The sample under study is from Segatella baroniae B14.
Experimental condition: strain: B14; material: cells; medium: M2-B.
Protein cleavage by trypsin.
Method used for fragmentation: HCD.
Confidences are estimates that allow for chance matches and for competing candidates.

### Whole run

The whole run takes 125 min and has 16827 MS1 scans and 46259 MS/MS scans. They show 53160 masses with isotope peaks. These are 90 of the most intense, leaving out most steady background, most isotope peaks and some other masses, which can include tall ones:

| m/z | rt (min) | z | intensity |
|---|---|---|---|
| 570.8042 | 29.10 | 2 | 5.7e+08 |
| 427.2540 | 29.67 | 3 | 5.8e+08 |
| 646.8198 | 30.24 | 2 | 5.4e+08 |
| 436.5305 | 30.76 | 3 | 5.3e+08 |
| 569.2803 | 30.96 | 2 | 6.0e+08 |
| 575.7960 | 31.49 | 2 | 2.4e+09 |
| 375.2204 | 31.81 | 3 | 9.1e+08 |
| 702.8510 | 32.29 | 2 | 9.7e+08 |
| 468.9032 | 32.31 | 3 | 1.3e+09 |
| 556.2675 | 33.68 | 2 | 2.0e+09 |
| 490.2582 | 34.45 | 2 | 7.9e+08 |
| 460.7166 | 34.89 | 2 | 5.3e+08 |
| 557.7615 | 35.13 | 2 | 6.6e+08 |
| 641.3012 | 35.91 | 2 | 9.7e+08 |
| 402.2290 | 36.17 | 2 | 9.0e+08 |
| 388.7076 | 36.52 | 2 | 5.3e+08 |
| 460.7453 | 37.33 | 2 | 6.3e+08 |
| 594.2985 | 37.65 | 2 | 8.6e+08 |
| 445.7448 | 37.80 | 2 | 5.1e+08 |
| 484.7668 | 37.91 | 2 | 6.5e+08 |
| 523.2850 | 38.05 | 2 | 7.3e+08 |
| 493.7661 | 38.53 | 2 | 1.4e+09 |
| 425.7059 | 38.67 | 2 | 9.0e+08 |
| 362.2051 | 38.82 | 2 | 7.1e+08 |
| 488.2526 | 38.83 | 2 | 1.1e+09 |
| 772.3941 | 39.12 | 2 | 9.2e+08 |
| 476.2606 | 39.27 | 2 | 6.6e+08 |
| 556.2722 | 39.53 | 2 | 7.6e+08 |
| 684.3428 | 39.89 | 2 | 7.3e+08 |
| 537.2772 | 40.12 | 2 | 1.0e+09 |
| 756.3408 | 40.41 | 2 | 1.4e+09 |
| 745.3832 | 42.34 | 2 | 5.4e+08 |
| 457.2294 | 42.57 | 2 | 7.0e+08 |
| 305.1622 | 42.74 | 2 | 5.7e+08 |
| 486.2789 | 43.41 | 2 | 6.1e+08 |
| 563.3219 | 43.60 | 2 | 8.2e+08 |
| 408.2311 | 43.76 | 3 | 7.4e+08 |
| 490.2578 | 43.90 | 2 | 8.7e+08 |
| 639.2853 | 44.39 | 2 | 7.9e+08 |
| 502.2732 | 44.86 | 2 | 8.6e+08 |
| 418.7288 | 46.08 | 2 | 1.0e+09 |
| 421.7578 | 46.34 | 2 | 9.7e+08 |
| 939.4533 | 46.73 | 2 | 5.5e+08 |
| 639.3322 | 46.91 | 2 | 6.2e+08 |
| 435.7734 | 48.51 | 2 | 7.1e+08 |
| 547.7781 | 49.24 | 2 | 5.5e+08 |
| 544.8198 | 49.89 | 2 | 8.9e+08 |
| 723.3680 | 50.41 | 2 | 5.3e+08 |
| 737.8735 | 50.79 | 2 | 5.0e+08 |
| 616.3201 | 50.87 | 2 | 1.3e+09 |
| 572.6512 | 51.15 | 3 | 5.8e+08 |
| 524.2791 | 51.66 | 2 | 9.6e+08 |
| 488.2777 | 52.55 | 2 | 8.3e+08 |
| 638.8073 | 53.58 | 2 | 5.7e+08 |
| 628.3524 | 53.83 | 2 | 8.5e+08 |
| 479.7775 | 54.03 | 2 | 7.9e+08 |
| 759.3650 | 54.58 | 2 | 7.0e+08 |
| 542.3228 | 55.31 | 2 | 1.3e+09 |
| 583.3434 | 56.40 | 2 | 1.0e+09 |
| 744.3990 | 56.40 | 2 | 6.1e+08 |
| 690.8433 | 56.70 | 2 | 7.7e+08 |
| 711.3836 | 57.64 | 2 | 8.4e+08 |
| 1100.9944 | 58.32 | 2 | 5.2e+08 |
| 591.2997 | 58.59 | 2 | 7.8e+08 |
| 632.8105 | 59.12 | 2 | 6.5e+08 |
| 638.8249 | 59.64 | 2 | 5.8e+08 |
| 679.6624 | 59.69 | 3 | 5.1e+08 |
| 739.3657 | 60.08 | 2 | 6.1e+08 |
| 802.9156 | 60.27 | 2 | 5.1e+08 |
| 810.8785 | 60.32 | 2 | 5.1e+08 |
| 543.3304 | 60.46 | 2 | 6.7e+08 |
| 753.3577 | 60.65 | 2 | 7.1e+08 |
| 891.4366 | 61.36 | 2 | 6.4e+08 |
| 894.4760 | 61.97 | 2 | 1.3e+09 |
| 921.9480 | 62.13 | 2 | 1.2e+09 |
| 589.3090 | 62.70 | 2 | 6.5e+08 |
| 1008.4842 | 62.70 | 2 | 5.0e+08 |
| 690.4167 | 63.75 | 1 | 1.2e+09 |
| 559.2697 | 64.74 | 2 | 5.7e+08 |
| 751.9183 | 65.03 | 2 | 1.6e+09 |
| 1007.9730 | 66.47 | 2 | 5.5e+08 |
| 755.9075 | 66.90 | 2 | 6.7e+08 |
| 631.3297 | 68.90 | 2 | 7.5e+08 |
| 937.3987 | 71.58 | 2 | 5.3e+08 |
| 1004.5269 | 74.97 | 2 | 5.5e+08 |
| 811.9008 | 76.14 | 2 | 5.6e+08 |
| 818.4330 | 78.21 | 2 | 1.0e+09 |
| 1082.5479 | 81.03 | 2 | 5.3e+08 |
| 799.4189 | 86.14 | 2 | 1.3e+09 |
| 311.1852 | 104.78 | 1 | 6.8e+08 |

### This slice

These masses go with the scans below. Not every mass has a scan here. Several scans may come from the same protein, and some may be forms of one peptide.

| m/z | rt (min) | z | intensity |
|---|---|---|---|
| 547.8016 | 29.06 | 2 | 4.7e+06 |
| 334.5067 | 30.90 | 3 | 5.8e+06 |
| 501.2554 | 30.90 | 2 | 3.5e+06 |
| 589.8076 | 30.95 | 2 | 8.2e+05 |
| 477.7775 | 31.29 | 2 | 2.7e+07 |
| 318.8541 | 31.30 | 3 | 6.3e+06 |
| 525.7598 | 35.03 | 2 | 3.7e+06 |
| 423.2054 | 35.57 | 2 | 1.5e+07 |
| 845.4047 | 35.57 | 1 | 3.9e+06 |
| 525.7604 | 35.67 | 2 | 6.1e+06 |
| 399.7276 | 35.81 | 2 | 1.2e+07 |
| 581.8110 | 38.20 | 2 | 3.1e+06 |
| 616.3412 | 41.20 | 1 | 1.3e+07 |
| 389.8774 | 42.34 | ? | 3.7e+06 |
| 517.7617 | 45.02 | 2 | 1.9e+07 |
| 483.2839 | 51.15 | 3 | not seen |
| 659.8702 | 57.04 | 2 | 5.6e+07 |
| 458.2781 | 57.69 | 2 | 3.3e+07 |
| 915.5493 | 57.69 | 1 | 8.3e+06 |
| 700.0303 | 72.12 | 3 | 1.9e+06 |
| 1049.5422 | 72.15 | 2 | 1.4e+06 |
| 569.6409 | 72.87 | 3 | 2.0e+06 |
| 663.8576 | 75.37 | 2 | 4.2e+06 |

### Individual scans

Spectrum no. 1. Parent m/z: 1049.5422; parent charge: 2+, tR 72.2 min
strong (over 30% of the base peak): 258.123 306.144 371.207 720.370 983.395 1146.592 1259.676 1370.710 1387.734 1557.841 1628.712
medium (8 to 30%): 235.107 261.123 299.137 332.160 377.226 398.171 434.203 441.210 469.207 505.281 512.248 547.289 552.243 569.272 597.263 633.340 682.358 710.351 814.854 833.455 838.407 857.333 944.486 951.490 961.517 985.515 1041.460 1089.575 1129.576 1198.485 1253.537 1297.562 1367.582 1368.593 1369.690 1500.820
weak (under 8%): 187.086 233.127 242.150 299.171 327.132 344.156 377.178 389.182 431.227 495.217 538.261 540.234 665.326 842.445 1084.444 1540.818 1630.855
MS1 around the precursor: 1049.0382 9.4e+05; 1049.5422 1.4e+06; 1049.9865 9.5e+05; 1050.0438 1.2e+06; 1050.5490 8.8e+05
Annotated peaks:
505.28	y4
633.34	y5 +Q
720.37	y6 +S
833.46	y7 +I
961.52	y8 +Q
1089.58	y9 +Q
1146.59	y10 +G
1259.68	y11 +I
1387.73	y12 +Q
1500.82	y13 +I
1557.84	y14 +G
306.14	b3 +AAY
469.21	b4 +Y
597.26	b6 +AG
710.35	b7 +I
838.41	b8 +Q
951.49	b9 +I
944.49	y8-NH3
1129.58	y10-NH3
1370.71	y12-NH3
1540.82	y14-NH3
441.21	a4
569.27	a6
682.36	a7
235.11	AY internal
242.15	IQ internal
299.14	YY-CO internal
299.17	GIQ internal
327.13	YY internal
344.16	SQQ internal
398.17	AYY internal
Putative peptide: AAYYAGIQIGQQISQQMVK isolated at M+1
P(correct): 99%
Also possible: nothing close

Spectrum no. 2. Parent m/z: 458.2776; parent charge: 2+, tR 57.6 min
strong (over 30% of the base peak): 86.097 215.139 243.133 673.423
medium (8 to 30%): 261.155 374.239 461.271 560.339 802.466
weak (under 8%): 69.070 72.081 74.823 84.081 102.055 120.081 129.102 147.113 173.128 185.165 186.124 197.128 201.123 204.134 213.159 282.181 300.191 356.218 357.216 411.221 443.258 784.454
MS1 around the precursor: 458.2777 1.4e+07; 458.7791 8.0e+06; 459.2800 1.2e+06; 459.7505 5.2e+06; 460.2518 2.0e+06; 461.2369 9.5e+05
Annotated peaks:
147.11	y1 +K
204.13	y2 +G
261.16	y3 +G
374.24	y4 +L
461.27	y5 +S
560.34	y6 +V
673.42	y7 +L
802.47	y8 +E
243.13	b2 +IE
356.22	b3 +L
129.10	y1-H2O
186.12	y2-H2O
357.22	y4-NH3
443.26	y5-H2O
784.45	y8-H2O
215.14	a2
173.13	SL-CO internal
185.17	LV-CO internal
201.12	SL internal
213.16	LV internal
282.18	LVS-H2O internal
300.19	LVS internal
72.08	imm(V)
84.08	imm(K-NH3)
86.10	imm(L/I)
102.06	imm(E)
Putative peptide: IELVSLGGK
P(correct): 99%
Also possible: nothing close

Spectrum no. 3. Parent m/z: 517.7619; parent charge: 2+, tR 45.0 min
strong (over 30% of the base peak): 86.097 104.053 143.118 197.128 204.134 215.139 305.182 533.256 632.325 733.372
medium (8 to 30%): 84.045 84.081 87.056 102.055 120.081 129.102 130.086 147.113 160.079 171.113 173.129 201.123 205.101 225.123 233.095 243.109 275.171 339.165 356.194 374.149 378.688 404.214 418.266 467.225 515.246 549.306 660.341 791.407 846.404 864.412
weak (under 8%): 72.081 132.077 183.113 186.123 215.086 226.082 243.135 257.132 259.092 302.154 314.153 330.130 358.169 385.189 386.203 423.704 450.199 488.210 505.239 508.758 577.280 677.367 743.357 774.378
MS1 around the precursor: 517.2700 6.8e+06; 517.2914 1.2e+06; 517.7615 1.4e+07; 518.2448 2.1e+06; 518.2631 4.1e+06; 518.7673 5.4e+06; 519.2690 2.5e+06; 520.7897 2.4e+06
Annotated peaks:
147.11	y1 +K
204.13	y2 +G
275.17	y3 +A
404.21	y4 +E
533.26	y5 +E
632.33	y6 +V
733.37	y7 +T
864.41	y8 +M
171.11	b2 +GL
302.15	b3 +M
129.10	y1-H2O
130.09	y1-NH3
186.12	y2-H2O
386.20	y4-H2O
515.25	y5-H2O
846.40	y8-H2O
423.70	y8-H2O++
385.19	b4-H2O
143.12	a2
508.76	prec-H2O++
173.13	TV-CO internal
183.11	TV-H2O internal
201.12	TV internal
205.10	MT-CO internal
215.09	MT-H2O internal
233.10	MT internal
259.09	EE internal
330.13	EEA internal
72.08	imm(V)
84.05	imm(E-H2O)
84.08	imm(K-NH3)
86.10	imm(L/I)
102.06	imm(E)
104.05	imm(M)
Putative peptide: GLMTVEEAGK
P(correct): 99%
Also possible: nothing close
Likely also present: ELNQMITGK, 2+, precursor 517.27. Ions: b2 243.14, y3 305.18, y4 418.27, y5 549.31, y6 677.37, y7 791.41

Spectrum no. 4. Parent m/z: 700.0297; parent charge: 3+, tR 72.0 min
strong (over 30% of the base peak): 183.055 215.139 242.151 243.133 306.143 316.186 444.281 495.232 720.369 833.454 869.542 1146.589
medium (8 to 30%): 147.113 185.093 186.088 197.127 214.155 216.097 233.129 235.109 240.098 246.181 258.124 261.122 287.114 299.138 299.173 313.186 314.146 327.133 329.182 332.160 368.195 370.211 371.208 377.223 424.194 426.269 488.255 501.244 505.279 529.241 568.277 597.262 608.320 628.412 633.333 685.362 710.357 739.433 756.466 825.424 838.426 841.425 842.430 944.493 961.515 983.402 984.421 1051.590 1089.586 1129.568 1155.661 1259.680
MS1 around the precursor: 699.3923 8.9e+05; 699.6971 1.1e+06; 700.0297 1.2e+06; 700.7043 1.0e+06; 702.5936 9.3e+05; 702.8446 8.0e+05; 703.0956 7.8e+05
Annotated peaks:
147.11	y1 +K
246.18	y2 +V
377.22	y3 +M
505.28	y4 +Q
633.33	y5 +Q
720.37	y6 +S
833.45	y7 +I
961.52	y8 +Q
1089.59	y9 +Q
1146.59	y10 +G
1259.68	y11 +I
306.14	b3 +AAY
597.26	b6 +YAG
710.36	b7 +I
488.26	y4-NH3
944.49	y8-NH3
1129.57	y10-NH3
685.36	y12-H2O++
242.15	AGI internal
299.17	GIQ internal
314.15	GQQ internal
329.18	QIS internal
370.21	QQI internal
Putative peptide: AAYYAGIQIGQQISQQMVK isolated at M+1
P(correct): 98%
Also possible: nothing close

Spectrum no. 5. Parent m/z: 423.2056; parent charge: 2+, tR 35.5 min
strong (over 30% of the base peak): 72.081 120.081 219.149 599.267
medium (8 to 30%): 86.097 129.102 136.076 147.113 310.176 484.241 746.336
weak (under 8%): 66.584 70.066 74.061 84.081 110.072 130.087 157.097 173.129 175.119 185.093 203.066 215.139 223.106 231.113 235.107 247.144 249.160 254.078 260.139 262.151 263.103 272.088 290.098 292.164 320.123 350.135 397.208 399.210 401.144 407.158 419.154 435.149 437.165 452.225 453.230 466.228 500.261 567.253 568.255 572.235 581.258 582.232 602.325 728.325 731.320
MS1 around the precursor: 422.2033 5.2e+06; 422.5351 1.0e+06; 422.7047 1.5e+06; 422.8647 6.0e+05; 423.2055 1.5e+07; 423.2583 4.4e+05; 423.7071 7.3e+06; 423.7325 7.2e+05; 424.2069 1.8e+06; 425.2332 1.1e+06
Annotated peaks:
147.11	y1 +K
310.18	y2 +Y
397.21	y3 +S
484.24	y4 +S
599.27	y5 +D
746.34	y6 +F
247.14	b2 +VF
129.10	y1-H2O
130.09	y1-NH3
292.16	y2-H2O
466.23	y4-H2O
581.26	y5-H2O
728.33	y6-H2O
219.15	a2
203.07	DS internal
235.11	FD-CO internal
263.10	FD internal
272.09	DSS-H2O internal
290.10	DSS internal
350.14	FDS internal
437.17	FDSS internal
72.08	imm(V)
84.08	imm(K-NH3)
120.08	imm(F)
136.08	imm(Y)
Putative peptide: VFDSSYK
P(correct): 99%
Also possible: nothing close

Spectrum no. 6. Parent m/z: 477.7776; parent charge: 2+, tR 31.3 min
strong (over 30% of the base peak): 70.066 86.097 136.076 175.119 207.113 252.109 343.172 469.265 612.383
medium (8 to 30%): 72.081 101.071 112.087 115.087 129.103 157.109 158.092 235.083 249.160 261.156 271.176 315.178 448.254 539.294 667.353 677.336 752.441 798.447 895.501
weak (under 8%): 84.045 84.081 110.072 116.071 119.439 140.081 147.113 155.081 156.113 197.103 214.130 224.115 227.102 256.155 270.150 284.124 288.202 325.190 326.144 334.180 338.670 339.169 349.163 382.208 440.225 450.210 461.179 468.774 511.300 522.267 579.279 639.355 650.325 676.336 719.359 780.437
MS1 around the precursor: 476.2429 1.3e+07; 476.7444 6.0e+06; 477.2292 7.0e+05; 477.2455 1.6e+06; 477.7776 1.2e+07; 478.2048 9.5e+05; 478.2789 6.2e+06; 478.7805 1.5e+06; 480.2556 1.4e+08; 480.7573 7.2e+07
Annotated peaks:
175.12	y1 +R
288.20	y2 +L
612.38	y5 +PVQ
798.45	y7 +GE
214.13	b2 +RG
343.17	b3 +E
440.23	b4 +P
539.29	b5 +V
270.15	b5++
667.35	b6 +Q
334.18	b6++
780.44	b7 +L
157.11	y1-H2O
158.09	y1-NH3
271.18	y2-NH3
197.10	b2-NH3
326.14	b3-NH3
522.27	b5-NH3
650.33	b6-NH3
382.21	b7-NH3++
315.18	a3
511.30	a5
639.36	a6
752.44	a7
468.77	prec-H2O++
469.27	prec-NH3++
227.10	EP internal
284.12	GEP internal
325.19	PVQ internal
70.07	imm(P)
72.08	imm(V)
84.05	imm(E-H2O)
86.10	imm(L/I)
101.07	imm(Q)
112.09	imm(R-NH3)
Putative peptide: RGEPVQLR
P(correct): 99%
Also possible: nothing close

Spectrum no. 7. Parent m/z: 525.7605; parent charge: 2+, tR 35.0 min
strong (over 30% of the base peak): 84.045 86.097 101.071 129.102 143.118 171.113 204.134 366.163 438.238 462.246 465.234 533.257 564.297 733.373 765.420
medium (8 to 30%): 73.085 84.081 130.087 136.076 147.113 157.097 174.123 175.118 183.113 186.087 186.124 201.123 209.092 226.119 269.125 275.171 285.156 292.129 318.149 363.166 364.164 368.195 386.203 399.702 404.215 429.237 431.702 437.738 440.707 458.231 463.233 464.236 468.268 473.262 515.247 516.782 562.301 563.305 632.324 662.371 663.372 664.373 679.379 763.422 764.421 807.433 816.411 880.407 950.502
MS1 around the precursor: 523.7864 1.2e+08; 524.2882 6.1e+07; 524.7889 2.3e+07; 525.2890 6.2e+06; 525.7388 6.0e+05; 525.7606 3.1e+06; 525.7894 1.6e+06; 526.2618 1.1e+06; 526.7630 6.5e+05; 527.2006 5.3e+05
Relative to scan 3, this peptide measures about 16.00 Da heavier. Shared peaks include scan 3's b2, y1, y2, y3, y4, y5, y6 and y7. Moved by the same mass: that scan's b3 to 318.15, y8 to 880.41.
Annotated peaks:
147.11	y1 +K
204.13	y2 +G
275.17	y3 +A
404.22	y4 +E
533.26	y5 +E
632.32	y6 +V
733.37	y7 +T
880.41	y8 +M[Oxidation]
440.71	y8++
171.11	b2 +GL
318.15	b3 +M[Oxidation]
129.10	y1-H2O
130.09	y1-NH3
186.12	y2-H2O
386.20	y4-H2O
515.25	y5-H2O
816.41	y8-CH4SO
431.70	y8-H2O++
143.12	a2
84.05	imm(E-H2O)
84.08	imm(K-NH3)
86.10	imm(L/I)
Putative peptide: GLM[Oxidation]TVEEAGK
P(correct): 99%
Also possible: nothing close

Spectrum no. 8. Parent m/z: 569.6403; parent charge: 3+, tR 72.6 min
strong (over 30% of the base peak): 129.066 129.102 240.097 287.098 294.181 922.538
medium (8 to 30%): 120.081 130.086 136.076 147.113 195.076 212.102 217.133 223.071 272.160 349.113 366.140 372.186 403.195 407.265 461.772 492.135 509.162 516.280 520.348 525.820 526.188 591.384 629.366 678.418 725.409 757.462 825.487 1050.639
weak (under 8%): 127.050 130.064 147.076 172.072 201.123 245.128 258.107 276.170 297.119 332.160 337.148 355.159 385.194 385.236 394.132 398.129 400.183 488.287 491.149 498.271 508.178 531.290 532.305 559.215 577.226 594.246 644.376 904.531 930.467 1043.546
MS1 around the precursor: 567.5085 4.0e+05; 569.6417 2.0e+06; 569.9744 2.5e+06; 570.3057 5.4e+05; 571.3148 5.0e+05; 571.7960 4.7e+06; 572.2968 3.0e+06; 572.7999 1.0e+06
Annotated peaks:
147.11	y1 +K
294.18	y2 +F
407.27	y3 +I
520.35	y4 +L
591.38	y5 +A
678.42	y6 +S
825.49	y7 +F
922.54	y8 +P
461.77	y8++
1050.64	y9 +K
525.82	y9++
725.41	y13++
258.11	b2 +EQ
129.10	y1-H2O
130.09	y1-NH3
276.17	y2-H2O
904.53	y8-H2O
240.10	b2-H2O
297.12	b3-H2O
526.19	b5-H2O
172.07	GN internal
217.13	PF-CO internal
245.13	PF internal
272.16	SAL internal
287.10	GND internal
332.16	PFS internal
400.18	GNDI internal
403.20	PFSA internal
516.28	PFSAL internal
629.37	PFSALI internal
120.08	imm(F)
Putative peptide: EQGNDIKPFSALIFK
P(correct): 99%
Also possible: nothing close

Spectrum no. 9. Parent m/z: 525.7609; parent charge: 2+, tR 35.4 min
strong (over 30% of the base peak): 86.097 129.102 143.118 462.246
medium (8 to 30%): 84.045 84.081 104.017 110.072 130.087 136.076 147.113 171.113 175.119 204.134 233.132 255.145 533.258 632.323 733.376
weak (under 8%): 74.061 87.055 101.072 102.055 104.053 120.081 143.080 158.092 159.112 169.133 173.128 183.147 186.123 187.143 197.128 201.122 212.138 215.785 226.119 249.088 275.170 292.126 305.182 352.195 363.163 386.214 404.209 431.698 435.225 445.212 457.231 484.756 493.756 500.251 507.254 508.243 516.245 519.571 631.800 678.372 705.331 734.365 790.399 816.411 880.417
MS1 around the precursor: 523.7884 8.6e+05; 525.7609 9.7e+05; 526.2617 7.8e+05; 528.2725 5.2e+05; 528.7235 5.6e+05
Same precursor as scan 7 and at about the same time. Shared peaks include scan 7's y1, y2, y3, y4, y5, y6, y7 and y8.
Annotated peaks:
147.11	y1 +K
204.13	y2 +G
275.17	y3 +A
404.21	y4 +E
533.26	y5 +E
632.32	y6 +V
733.38	y7 +T
880.42	y8 +M[Oxidation]
171.11	b2 +GL
129.10	y1-H2O
130.09	y1-NH3
186.12	y2-H2O
816.41	y8-CH4SO
431.70	y8-H2O++
500.25	b5-H2O
143.12	a2
74.06	imm(T)
84.05	imm(E-H2O)
84.08	imm(K-NH3)
86.10	imm(L/I)
102.06	imm(E)
104.05	imm(M)
Putative peptide: GLM[Oxidation]TVEEAGK
P(correct): 99%
Also possible: nothing close

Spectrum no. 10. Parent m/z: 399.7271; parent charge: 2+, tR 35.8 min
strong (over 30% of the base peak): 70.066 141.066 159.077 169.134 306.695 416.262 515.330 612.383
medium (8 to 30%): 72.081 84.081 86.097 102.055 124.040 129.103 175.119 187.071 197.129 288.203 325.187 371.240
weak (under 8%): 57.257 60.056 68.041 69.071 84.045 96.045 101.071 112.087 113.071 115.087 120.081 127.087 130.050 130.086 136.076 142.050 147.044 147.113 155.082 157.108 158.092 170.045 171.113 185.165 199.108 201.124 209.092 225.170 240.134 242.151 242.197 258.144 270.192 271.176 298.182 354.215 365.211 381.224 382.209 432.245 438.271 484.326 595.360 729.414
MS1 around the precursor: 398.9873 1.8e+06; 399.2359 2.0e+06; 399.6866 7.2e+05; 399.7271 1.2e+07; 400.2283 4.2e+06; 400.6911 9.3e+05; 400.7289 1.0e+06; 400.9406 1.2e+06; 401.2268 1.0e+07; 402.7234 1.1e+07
Compared with scan 6, this peptide measures about 156.10 Da lighter. The peaks in common include that scan's y1, y2 and y5. Shifted by that mass: scan 6's b3 to 187.07 (b2 here).
Annotated peaks:
175.12	y1 +R
288.20	y2 +L
416.26	y3 +Q
515.33	y4 +V
612.38	y5 +P
306.70	y5++
187.07	b2 +GE
157.11	y1-H2O
158.09	y1-NH3
270.19	y2-H2O
271.18	y2-NH3
595.36	y5-NH3
298.18	y5-NH3++
159.08	a2
169.13	PV-CO internal
197.13	PV internal
242.15	QL internal
325.19	PVQ internal
438.27	PVQL internal
70.07	imm(P)
72.08	imm(V)
84.05	imm(E-H2O)
86.10	imm(L/I)
101.07	imm(Q)
102.06	imm(E)
112.09	imm(R-NH3)
Putative peptide: GEPVQLR
P(correct): 99%
Also possible: nothing close

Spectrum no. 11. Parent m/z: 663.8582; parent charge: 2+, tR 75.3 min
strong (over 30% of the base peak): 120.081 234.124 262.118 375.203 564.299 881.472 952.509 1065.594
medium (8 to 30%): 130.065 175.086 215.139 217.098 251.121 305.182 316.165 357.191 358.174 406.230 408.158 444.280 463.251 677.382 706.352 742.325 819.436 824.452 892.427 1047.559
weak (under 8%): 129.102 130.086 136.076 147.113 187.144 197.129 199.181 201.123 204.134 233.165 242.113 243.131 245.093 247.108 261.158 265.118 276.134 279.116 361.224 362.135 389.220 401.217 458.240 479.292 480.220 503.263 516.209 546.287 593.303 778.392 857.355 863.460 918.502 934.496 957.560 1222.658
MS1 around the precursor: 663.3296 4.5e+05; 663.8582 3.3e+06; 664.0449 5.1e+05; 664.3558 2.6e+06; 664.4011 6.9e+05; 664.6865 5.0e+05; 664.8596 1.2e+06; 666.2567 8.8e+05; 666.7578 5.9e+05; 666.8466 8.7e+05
Annotated peaks:
147.11	y1 +K
204.13	y2 +G
305.18	y3 +T
406.23	y4 +T
463.25	y5 +G
564.30	y6 +T
677.38	y7 +I
824.45	y8 +F
881.47	y9 +G
952.51	y10 +A
1065.59	y11 +L
262.12	b2 +NF
375.20	b3 +L
503.26	b5 +AG
129.10	y1-H2O
130.09	y1-NH3
546.29	y6-H2O
863.46	y9-H2O
934.50	y10-H2O
245.09	b2-NH3
357.19	b3-H2O
358.17	b3-NH3
234.12	a2
187.14	IT-CO internal
197.13	IT-H2O internal
215.14	IT internal
233.17	FL-CO internal
261.16	FL internal
276.13	AGF internal
389.22	FLAG internal
120.08	imm(F)
Putative peptide: NFLAGFITGTTGK
P(correct): 99%
Also possible: nothing close

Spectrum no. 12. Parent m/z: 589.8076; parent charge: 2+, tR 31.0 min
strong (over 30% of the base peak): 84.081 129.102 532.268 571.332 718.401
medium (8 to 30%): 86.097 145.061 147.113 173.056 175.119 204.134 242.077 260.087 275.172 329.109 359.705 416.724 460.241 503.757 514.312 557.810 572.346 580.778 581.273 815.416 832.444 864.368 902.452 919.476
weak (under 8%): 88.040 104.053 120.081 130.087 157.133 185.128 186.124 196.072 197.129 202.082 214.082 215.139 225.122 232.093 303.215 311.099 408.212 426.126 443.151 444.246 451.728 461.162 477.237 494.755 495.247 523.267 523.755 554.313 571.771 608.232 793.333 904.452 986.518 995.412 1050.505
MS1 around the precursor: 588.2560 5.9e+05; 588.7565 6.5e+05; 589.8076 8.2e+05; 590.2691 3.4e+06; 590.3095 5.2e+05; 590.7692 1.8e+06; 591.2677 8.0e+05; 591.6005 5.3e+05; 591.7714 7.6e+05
Relative to scan 9, the neutral mass is about 128.09 Da heavier. Recurring here: scan 9's y1, y2 and y3.
Annotated peaks:
147.11	y1 +K
204.13	y2 +G
275.17	y3 +A
1050.51	y10
186.12	b2 +KG
904.45	b8
129.10	y1-H2O
130.09	y1-NH3
986.52	y10-CH4SO
557.81	prec-CH4SO++
84.08	imm(K-NH3)
86.10	imm(L/I)
104.05	imm(M)
Putative peptide: KGLM[Oxidation]TVEEAGK
P(correct): 90%
Also possible: nothing close

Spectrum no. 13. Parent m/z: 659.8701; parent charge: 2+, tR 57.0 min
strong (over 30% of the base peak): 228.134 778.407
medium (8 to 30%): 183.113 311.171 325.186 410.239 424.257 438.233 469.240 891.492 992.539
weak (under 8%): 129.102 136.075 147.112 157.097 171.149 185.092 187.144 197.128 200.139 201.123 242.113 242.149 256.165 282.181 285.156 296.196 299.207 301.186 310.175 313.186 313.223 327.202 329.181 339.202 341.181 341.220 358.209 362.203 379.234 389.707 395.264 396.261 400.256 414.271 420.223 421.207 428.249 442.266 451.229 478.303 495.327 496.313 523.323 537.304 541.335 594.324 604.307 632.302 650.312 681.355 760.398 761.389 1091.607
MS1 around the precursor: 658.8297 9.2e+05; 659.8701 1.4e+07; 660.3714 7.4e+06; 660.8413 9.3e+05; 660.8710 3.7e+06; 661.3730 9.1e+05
Annotated peaks:
147.11	y1 +K
310.18	y2 +Y
438.23	y3 +Q
537.30	y4 +V
594.32	y5 +G
681.36	y6 +S
341.18	y6++
778.41	y7 +P
389.71	y7++
891.49	y8 +L
992.54	y9 +T
1091.61	y10 +V
228.13	b3 +AGV
327.20	b4 +V
428.25	b5 +T
541.34	b6 +L
129.10	y1-H2O
420.22	y3-H2O
421.21	y3-NH3
760.40	y7-H2O
410.24	b5-H2O
523.32	b6-H2O
200.14	a3
299.21	a4
400.26	a5
157.10	GV internal
183.11	VT-H2O internal
185.09	PS internal
201.12	VT internal
242.11	PSG internal
256.17	GVV internal
285.16	GVQ internal
469.24	PSGVQ internal
632.30	PSGVQY internal
136.08	imm(Y)
Putative peptide: AGVVTLPSGVQYK
P(correct): 99%
Also possible: nothing close

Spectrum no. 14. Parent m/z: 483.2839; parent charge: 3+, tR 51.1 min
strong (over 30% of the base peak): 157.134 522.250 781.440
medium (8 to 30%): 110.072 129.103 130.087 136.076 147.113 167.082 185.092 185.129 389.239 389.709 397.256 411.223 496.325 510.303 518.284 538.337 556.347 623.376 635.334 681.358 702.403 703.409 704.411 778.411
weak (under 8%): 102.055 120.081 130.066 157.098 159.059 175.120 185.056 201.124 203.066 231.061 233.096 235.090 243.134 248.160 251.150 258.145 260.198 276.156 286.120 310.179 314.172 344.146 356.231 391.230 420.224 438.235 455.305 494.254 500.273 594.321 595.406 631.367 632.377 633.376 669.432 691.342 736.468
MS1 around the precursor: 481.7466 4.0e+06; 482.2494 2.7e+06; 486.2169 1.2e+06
Annotated peaks:
147.11	y1 +K
310.18	y2 +Y
438.24	y3 +Q
594.32	y5 +GV
681.36	y6 +S
778.41	y7 +P
389.71	y7++
356.23	b4
556.35	b6 +VT
669.43	b7 +L
129.10	y1-H2O
130.09	y1-NH3
420.22	y3-H2O
538.34	b6-H2O
136.08	imm(Y)
Putative peptide: KAGVVTLPSGVQYK isolated at M+1
P(correct): 99%
Also possible: nothing close

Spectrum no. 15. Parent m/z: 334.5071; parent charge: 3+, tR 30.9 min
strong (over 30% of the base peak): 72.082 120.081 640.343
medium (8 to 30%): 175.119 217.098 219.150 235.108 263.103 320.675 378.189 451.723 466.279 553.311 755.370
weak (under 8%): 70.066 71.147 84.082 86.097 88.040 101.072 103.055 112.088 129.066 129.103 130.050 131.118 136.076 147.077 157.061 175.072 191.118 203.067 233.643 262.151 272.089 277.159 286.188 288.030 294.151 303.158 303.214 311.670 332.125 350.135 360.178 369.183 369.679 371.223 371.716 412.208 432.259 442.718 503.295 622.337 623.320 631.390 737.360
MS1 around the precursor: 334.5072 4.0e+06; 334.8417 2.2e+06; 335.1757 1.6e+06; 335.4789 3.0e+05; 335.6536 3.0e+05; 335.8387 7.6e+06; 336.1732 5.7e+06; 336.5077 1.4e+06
Against scan 5, this peptide measures about 156.10 Da heavier. Shifted by that mass: that scan's y1 to 303.21 (y2 here), y2 to 466.28 (y3 here), y3 to 553.31 (y4 here), y4 to 640.34 (y5 here), y5 to 755.37 (y6 here).
Annotated peaks:
175.12	y1 +R
303.21	y2 +K
466.28	y3 +Y
233.64	y3++
553.31	y4 +S
277.16	y4++
640.34	y5 +S
320.68	y5++
755.37	y6 +D
378.19	y6++
451.72	y7++ +F
286.19	y2-NH3
622.34	y5-H2O
623.32	y5-NH3
311.67	y5-H2O++
737.36	y6-H2O
369.18	y6-H2O++
369.68	y6-NH3++
442.72	y7-H2O++
219.15	a2
147.08	SS-CO internal
157.06	SS-H2O internal
175.07	SS internal
203.07	DS internal
235.11	FD-CO internal
263.10	FD internal
332.13	FDS-H2O internal
350.14	FDS internal
72.08	imm(V)
84.08	imm(K-NH3)
88.04	imm(D)
112.09	imm(R-NH3)
120.08	imm(F)
136.08	imm(Y)
Putative peptide: VFDSSYKR
P(correct): 99%
Also possible: nothing close

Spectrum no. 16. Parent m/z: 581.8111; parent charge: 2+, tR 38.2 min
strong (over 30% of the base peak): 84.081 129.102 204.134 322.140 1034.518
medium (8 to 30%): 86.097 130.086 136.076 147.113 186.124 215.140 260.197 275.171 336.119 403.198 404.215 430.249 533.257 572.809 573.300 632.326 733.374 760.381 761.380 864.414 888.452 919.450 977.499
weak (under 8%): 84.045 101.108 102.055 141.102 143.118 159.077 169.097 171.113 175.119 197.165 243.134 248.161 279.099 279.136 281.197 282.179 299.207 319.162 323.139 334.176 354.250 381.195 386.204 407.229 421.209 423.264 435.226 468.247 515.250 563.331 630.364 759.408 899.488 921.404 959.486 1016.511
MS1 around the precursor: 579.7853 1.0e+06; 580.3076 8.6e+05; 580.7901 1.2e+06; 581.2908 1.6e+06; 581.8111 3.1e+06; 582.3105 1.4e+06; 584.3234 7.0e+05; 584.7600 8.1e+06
Against scan 12, this peptide measures about 15.99 Da lighter. The peaks in common include that scan's b2, y1, y2 and y3. Moved by the same mass: scan 12's b8 to 888.45, y10 to 1034.52.
Annotated peaks:
147.11	y1 +K
204.13	y2 +G
275.17	y3 +A
404.22	y4 +E
533.26	y5 +E
632.33	y6 +V
733.37	y7 +T
864.41	y8 +M
977.50	y9 +L
1034.52	y10 +G
186.12	b2 +KG
299.21	b3 +L
430.25	b4 +M
630.36	b6 +TV
759.41	b7 +E
888.45	b8 +E
959.49	b9 +A
1016.51	b10 +G
129.10	y1-H2O
130.09	y1-NH3
386.20	y4-H2O
515.25	y5-H2O
169.10	b2-NH3
281.20	b3-H2O
282.18	b3-NH3
101.11	a1
572.81	prec-H2O++
573.30	prec-NH3++
143.12	GL-CO internal
171.11	GL internal
84.05	imm(E-H2O)
84.08	imm(K-NH3)
86.10	imm(L/I)
102.06	imm(E)
Putative peptide: KGLMTVEEAGK
P(correct): 99%
Also possible: nothing close

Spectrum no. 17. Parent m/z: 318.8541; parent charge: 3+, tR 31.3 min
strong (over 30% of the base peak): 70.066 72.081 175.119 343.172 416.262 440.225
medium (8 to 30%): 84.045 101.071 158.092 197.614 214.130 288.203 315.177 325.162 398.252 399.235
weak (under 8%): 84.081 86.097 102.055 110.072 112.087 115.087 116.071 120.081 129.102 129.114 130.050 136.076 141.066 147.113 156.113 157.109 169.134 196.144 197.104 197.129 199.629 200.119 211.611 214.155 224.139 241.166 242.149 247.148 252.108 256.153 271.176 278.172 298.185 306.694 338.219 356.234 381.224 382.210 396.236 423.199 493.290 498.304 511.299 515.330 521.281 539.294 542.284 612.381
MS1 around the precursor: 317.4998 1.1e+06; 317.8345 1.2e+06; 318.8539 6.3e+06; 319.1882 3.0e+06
Same neutral mass as scan 6, in a different charge state and at about the same time. The peaks in common include scan 6's b2, b3, b4, b5, y1, y2 and y5.
Annotated peaks:
175.12	y1 +R
288.20	y2 +L
416.26	y3 +Q
515.33	y4 +V
612.38	y5 +P
306.69	y5++
214.13	b2 +RG
343.17	b3 +E
440.23	b4 +P
539.29	b5 +V
157.11	y1-H2O
158.09	y1-NH3
271.18	y2-NH3
398.25	y3-H2O
399.24	y3-NH3
200.12	y3-NH3++
498.30	y4-NH3
298.19	y5-NH3++
197.10	b2-NH3
325.16	b3-H2O
423.20	b4-NH3
211.61	b4-H2O++
521.28	b5-H2O
382.21	b7-NH3++
129.11	a1
315.18	a3
511.30	a5
169.13	PV-CO internal
197.13	PV internal
214.16	QL-CO internal
242.15	QL internal
70.07	imm(P)
72.08	imm(V)
84.05	imm(E-H2O)
86.10	imm(L/I)
101.07	imm(Q)
102.06	imm(E)
112.09	imm(R-NH3)
Putative peptide: RGEPVQLR
P(correct): 99%
Also possible: nothing close

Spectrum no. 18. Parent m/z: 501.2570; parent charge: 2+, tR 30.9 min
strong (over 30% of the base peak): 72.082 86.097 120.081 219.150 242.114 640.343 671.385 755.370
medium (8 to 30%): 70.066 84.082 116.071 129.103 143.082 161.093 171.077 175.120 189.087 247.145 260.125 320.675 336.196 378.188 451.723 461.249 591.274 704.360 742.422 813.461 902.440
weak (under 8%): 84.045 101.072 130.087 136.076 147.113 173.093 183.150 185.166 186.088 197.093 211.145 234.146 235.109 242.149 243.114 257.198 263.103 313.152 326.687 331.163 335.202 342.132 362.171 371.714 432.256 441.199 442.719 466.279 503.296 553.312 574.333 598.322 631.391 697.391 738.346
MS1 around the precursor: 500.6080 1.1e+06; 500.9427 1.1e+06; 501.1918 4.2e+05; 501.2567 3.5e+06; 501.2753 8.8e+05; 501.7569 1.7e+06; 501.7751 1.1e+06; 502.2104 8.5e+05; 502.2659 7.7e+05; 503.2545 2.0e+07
Same neutral mass as scan 15, at another charge and at about the same time. Shared peaks include that scan's y1, y3, y4, y5, y5++, y6, y6++ and y7++.
Annotated peaks:
175.12	y1 +R
466.28	y3 +YK
553.31	y4 +S
640.34	y5 +S
320.68	y5++
755.37	y6 +D
378.19	y6++
902.44	y7 +F
451.72	y7++
247.15	b2 +VF
362.17	b3 +D
738.35	y6-NH3
442.72	y7-H2O++
219.15	a2
235.11	FD-CO internal
263.10	FD internal
72.08	imm(V)
84.08	imm(K-NH3)
120.08	imm(F)
136.08	imm(Y)
Putative peptide: VFDSSYKR
P(correct): 99%
Also possible: nothing close
Likely also present: KKPEDVVINQDSK, 3+, precursor 500.61. Ions: y1 147.11, y2 234.15, b2 257.20, y5 591.27, b5 598.32, b6 697.39, y6 704.36

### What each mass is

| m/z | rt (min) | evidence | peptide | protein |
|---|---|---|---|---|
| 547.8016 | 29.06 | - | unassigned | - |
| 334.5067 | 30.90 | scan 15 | VFDSSYKR | Peptidyl-prolyl cis-trans isomerase (D8DZT4) |
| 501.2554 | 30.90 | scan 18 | VFDSSYKR | Peptidyl-prolyl cis-trans isomerase (D8DZT4) |
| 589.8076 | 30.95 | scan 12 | KGLM[Oxidation]TVEEAGK | Peptidyl-prolyl cis-trans isomerase (D8DZT4) |
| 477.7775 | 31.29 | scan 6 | RGEPVQLR | Peptidyl-prolyl cis-trans isomerase (D8DZT4) |
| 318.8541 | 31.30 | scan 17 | RGEPVQLR | Peptidyl-prolyl cis-trans isomerase (D8DZT4) |
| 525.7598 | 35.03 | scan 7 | GLM[Oxidation]TVEEAGK | Peptidyl-prolyl cis-trans isomerase (D8DZT4) |
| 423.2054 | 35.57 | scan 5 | VFDSSYK | Peptidyl-prolyl cis-trans isomerase (D8DZT4) |
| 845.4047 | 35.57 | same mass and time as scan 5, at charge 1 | VFDSSYK | Peptidyl-prolyl cis-trans isomerase (D8DZT4) |
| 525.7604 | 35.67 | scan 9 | GLM[Oxidation]TVEEAGK | Peptidyl-prolyl cis-trans isomerase (D8DZT4) |
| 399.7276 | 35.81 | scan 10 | GEPVQLR | Peptidyl-prolyl cis-trans isomerase (D8DZT4) |
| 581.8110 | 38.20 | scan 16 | KGLMTVEEAGK | Peptidyl-prolyl cis-trans isomerase (D8DZT4) |
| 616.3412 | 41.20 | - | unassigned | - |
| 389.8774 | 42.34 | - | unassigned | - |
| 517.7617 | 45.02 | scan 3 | GLMTVEEAGK | Peptidyl-prolyl cis-trans isomerase (D8DZT4) |
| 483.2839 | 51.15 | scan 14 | KAGVVTLPSGVQYK isolated at M+1 | Peptidyl-prolyl cis-trans isomerase (D8DZT4) |
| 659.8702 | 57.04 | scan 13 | AGVVTLPSGVQYK | Peptidyl-prolyl cis-trans isomerase (D8DZT4) |
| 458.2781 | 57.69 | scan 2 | IELVSLGGK | Peptidyl-prolyl cis-trans isomerase (D8DZT4) |
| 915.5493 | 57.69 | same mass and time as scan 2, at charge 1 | IELVSLGGK | Peptidyl-prolyl cis-trans isomerase (D8DZT4) |
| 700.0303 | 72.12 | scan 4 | AAYYAGIQIGQQISQQMVK isolated at M+1 | Peptidyl-prolyl cis-trans isomerase (D8DZT4) |
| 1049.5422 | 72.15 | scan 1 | AAYYAGIQIGQQISQQMVK isolated at M+1 | Peptidyl-prolyl cis-trans isomerase (D8DZT4) |
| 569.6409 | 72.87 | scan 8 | EQGNDIKPFSALIFK | Peptidyl-prolyl cis-trans isomerase (D8DZT4) |
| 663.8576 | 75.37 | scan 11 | NFLAGFITGTTGK | Peptidyl-prolyl cis-trans isomerase (D8DZT4) |

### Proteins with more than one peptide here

- Scans 1, 2, 3, 4, 5, 6, 7, 8, 9, 10, 11, 12, 13, 14, 15, 16, 17 and 18: 12 peptides of Peptidyl-prolyl cis-trans isomerase (PBR_0549, D8DZT4, Segatella baroniae). These scans cover residues 83-101, 120-143, 178-191, 220-234 and 269-292 of its 292 residues.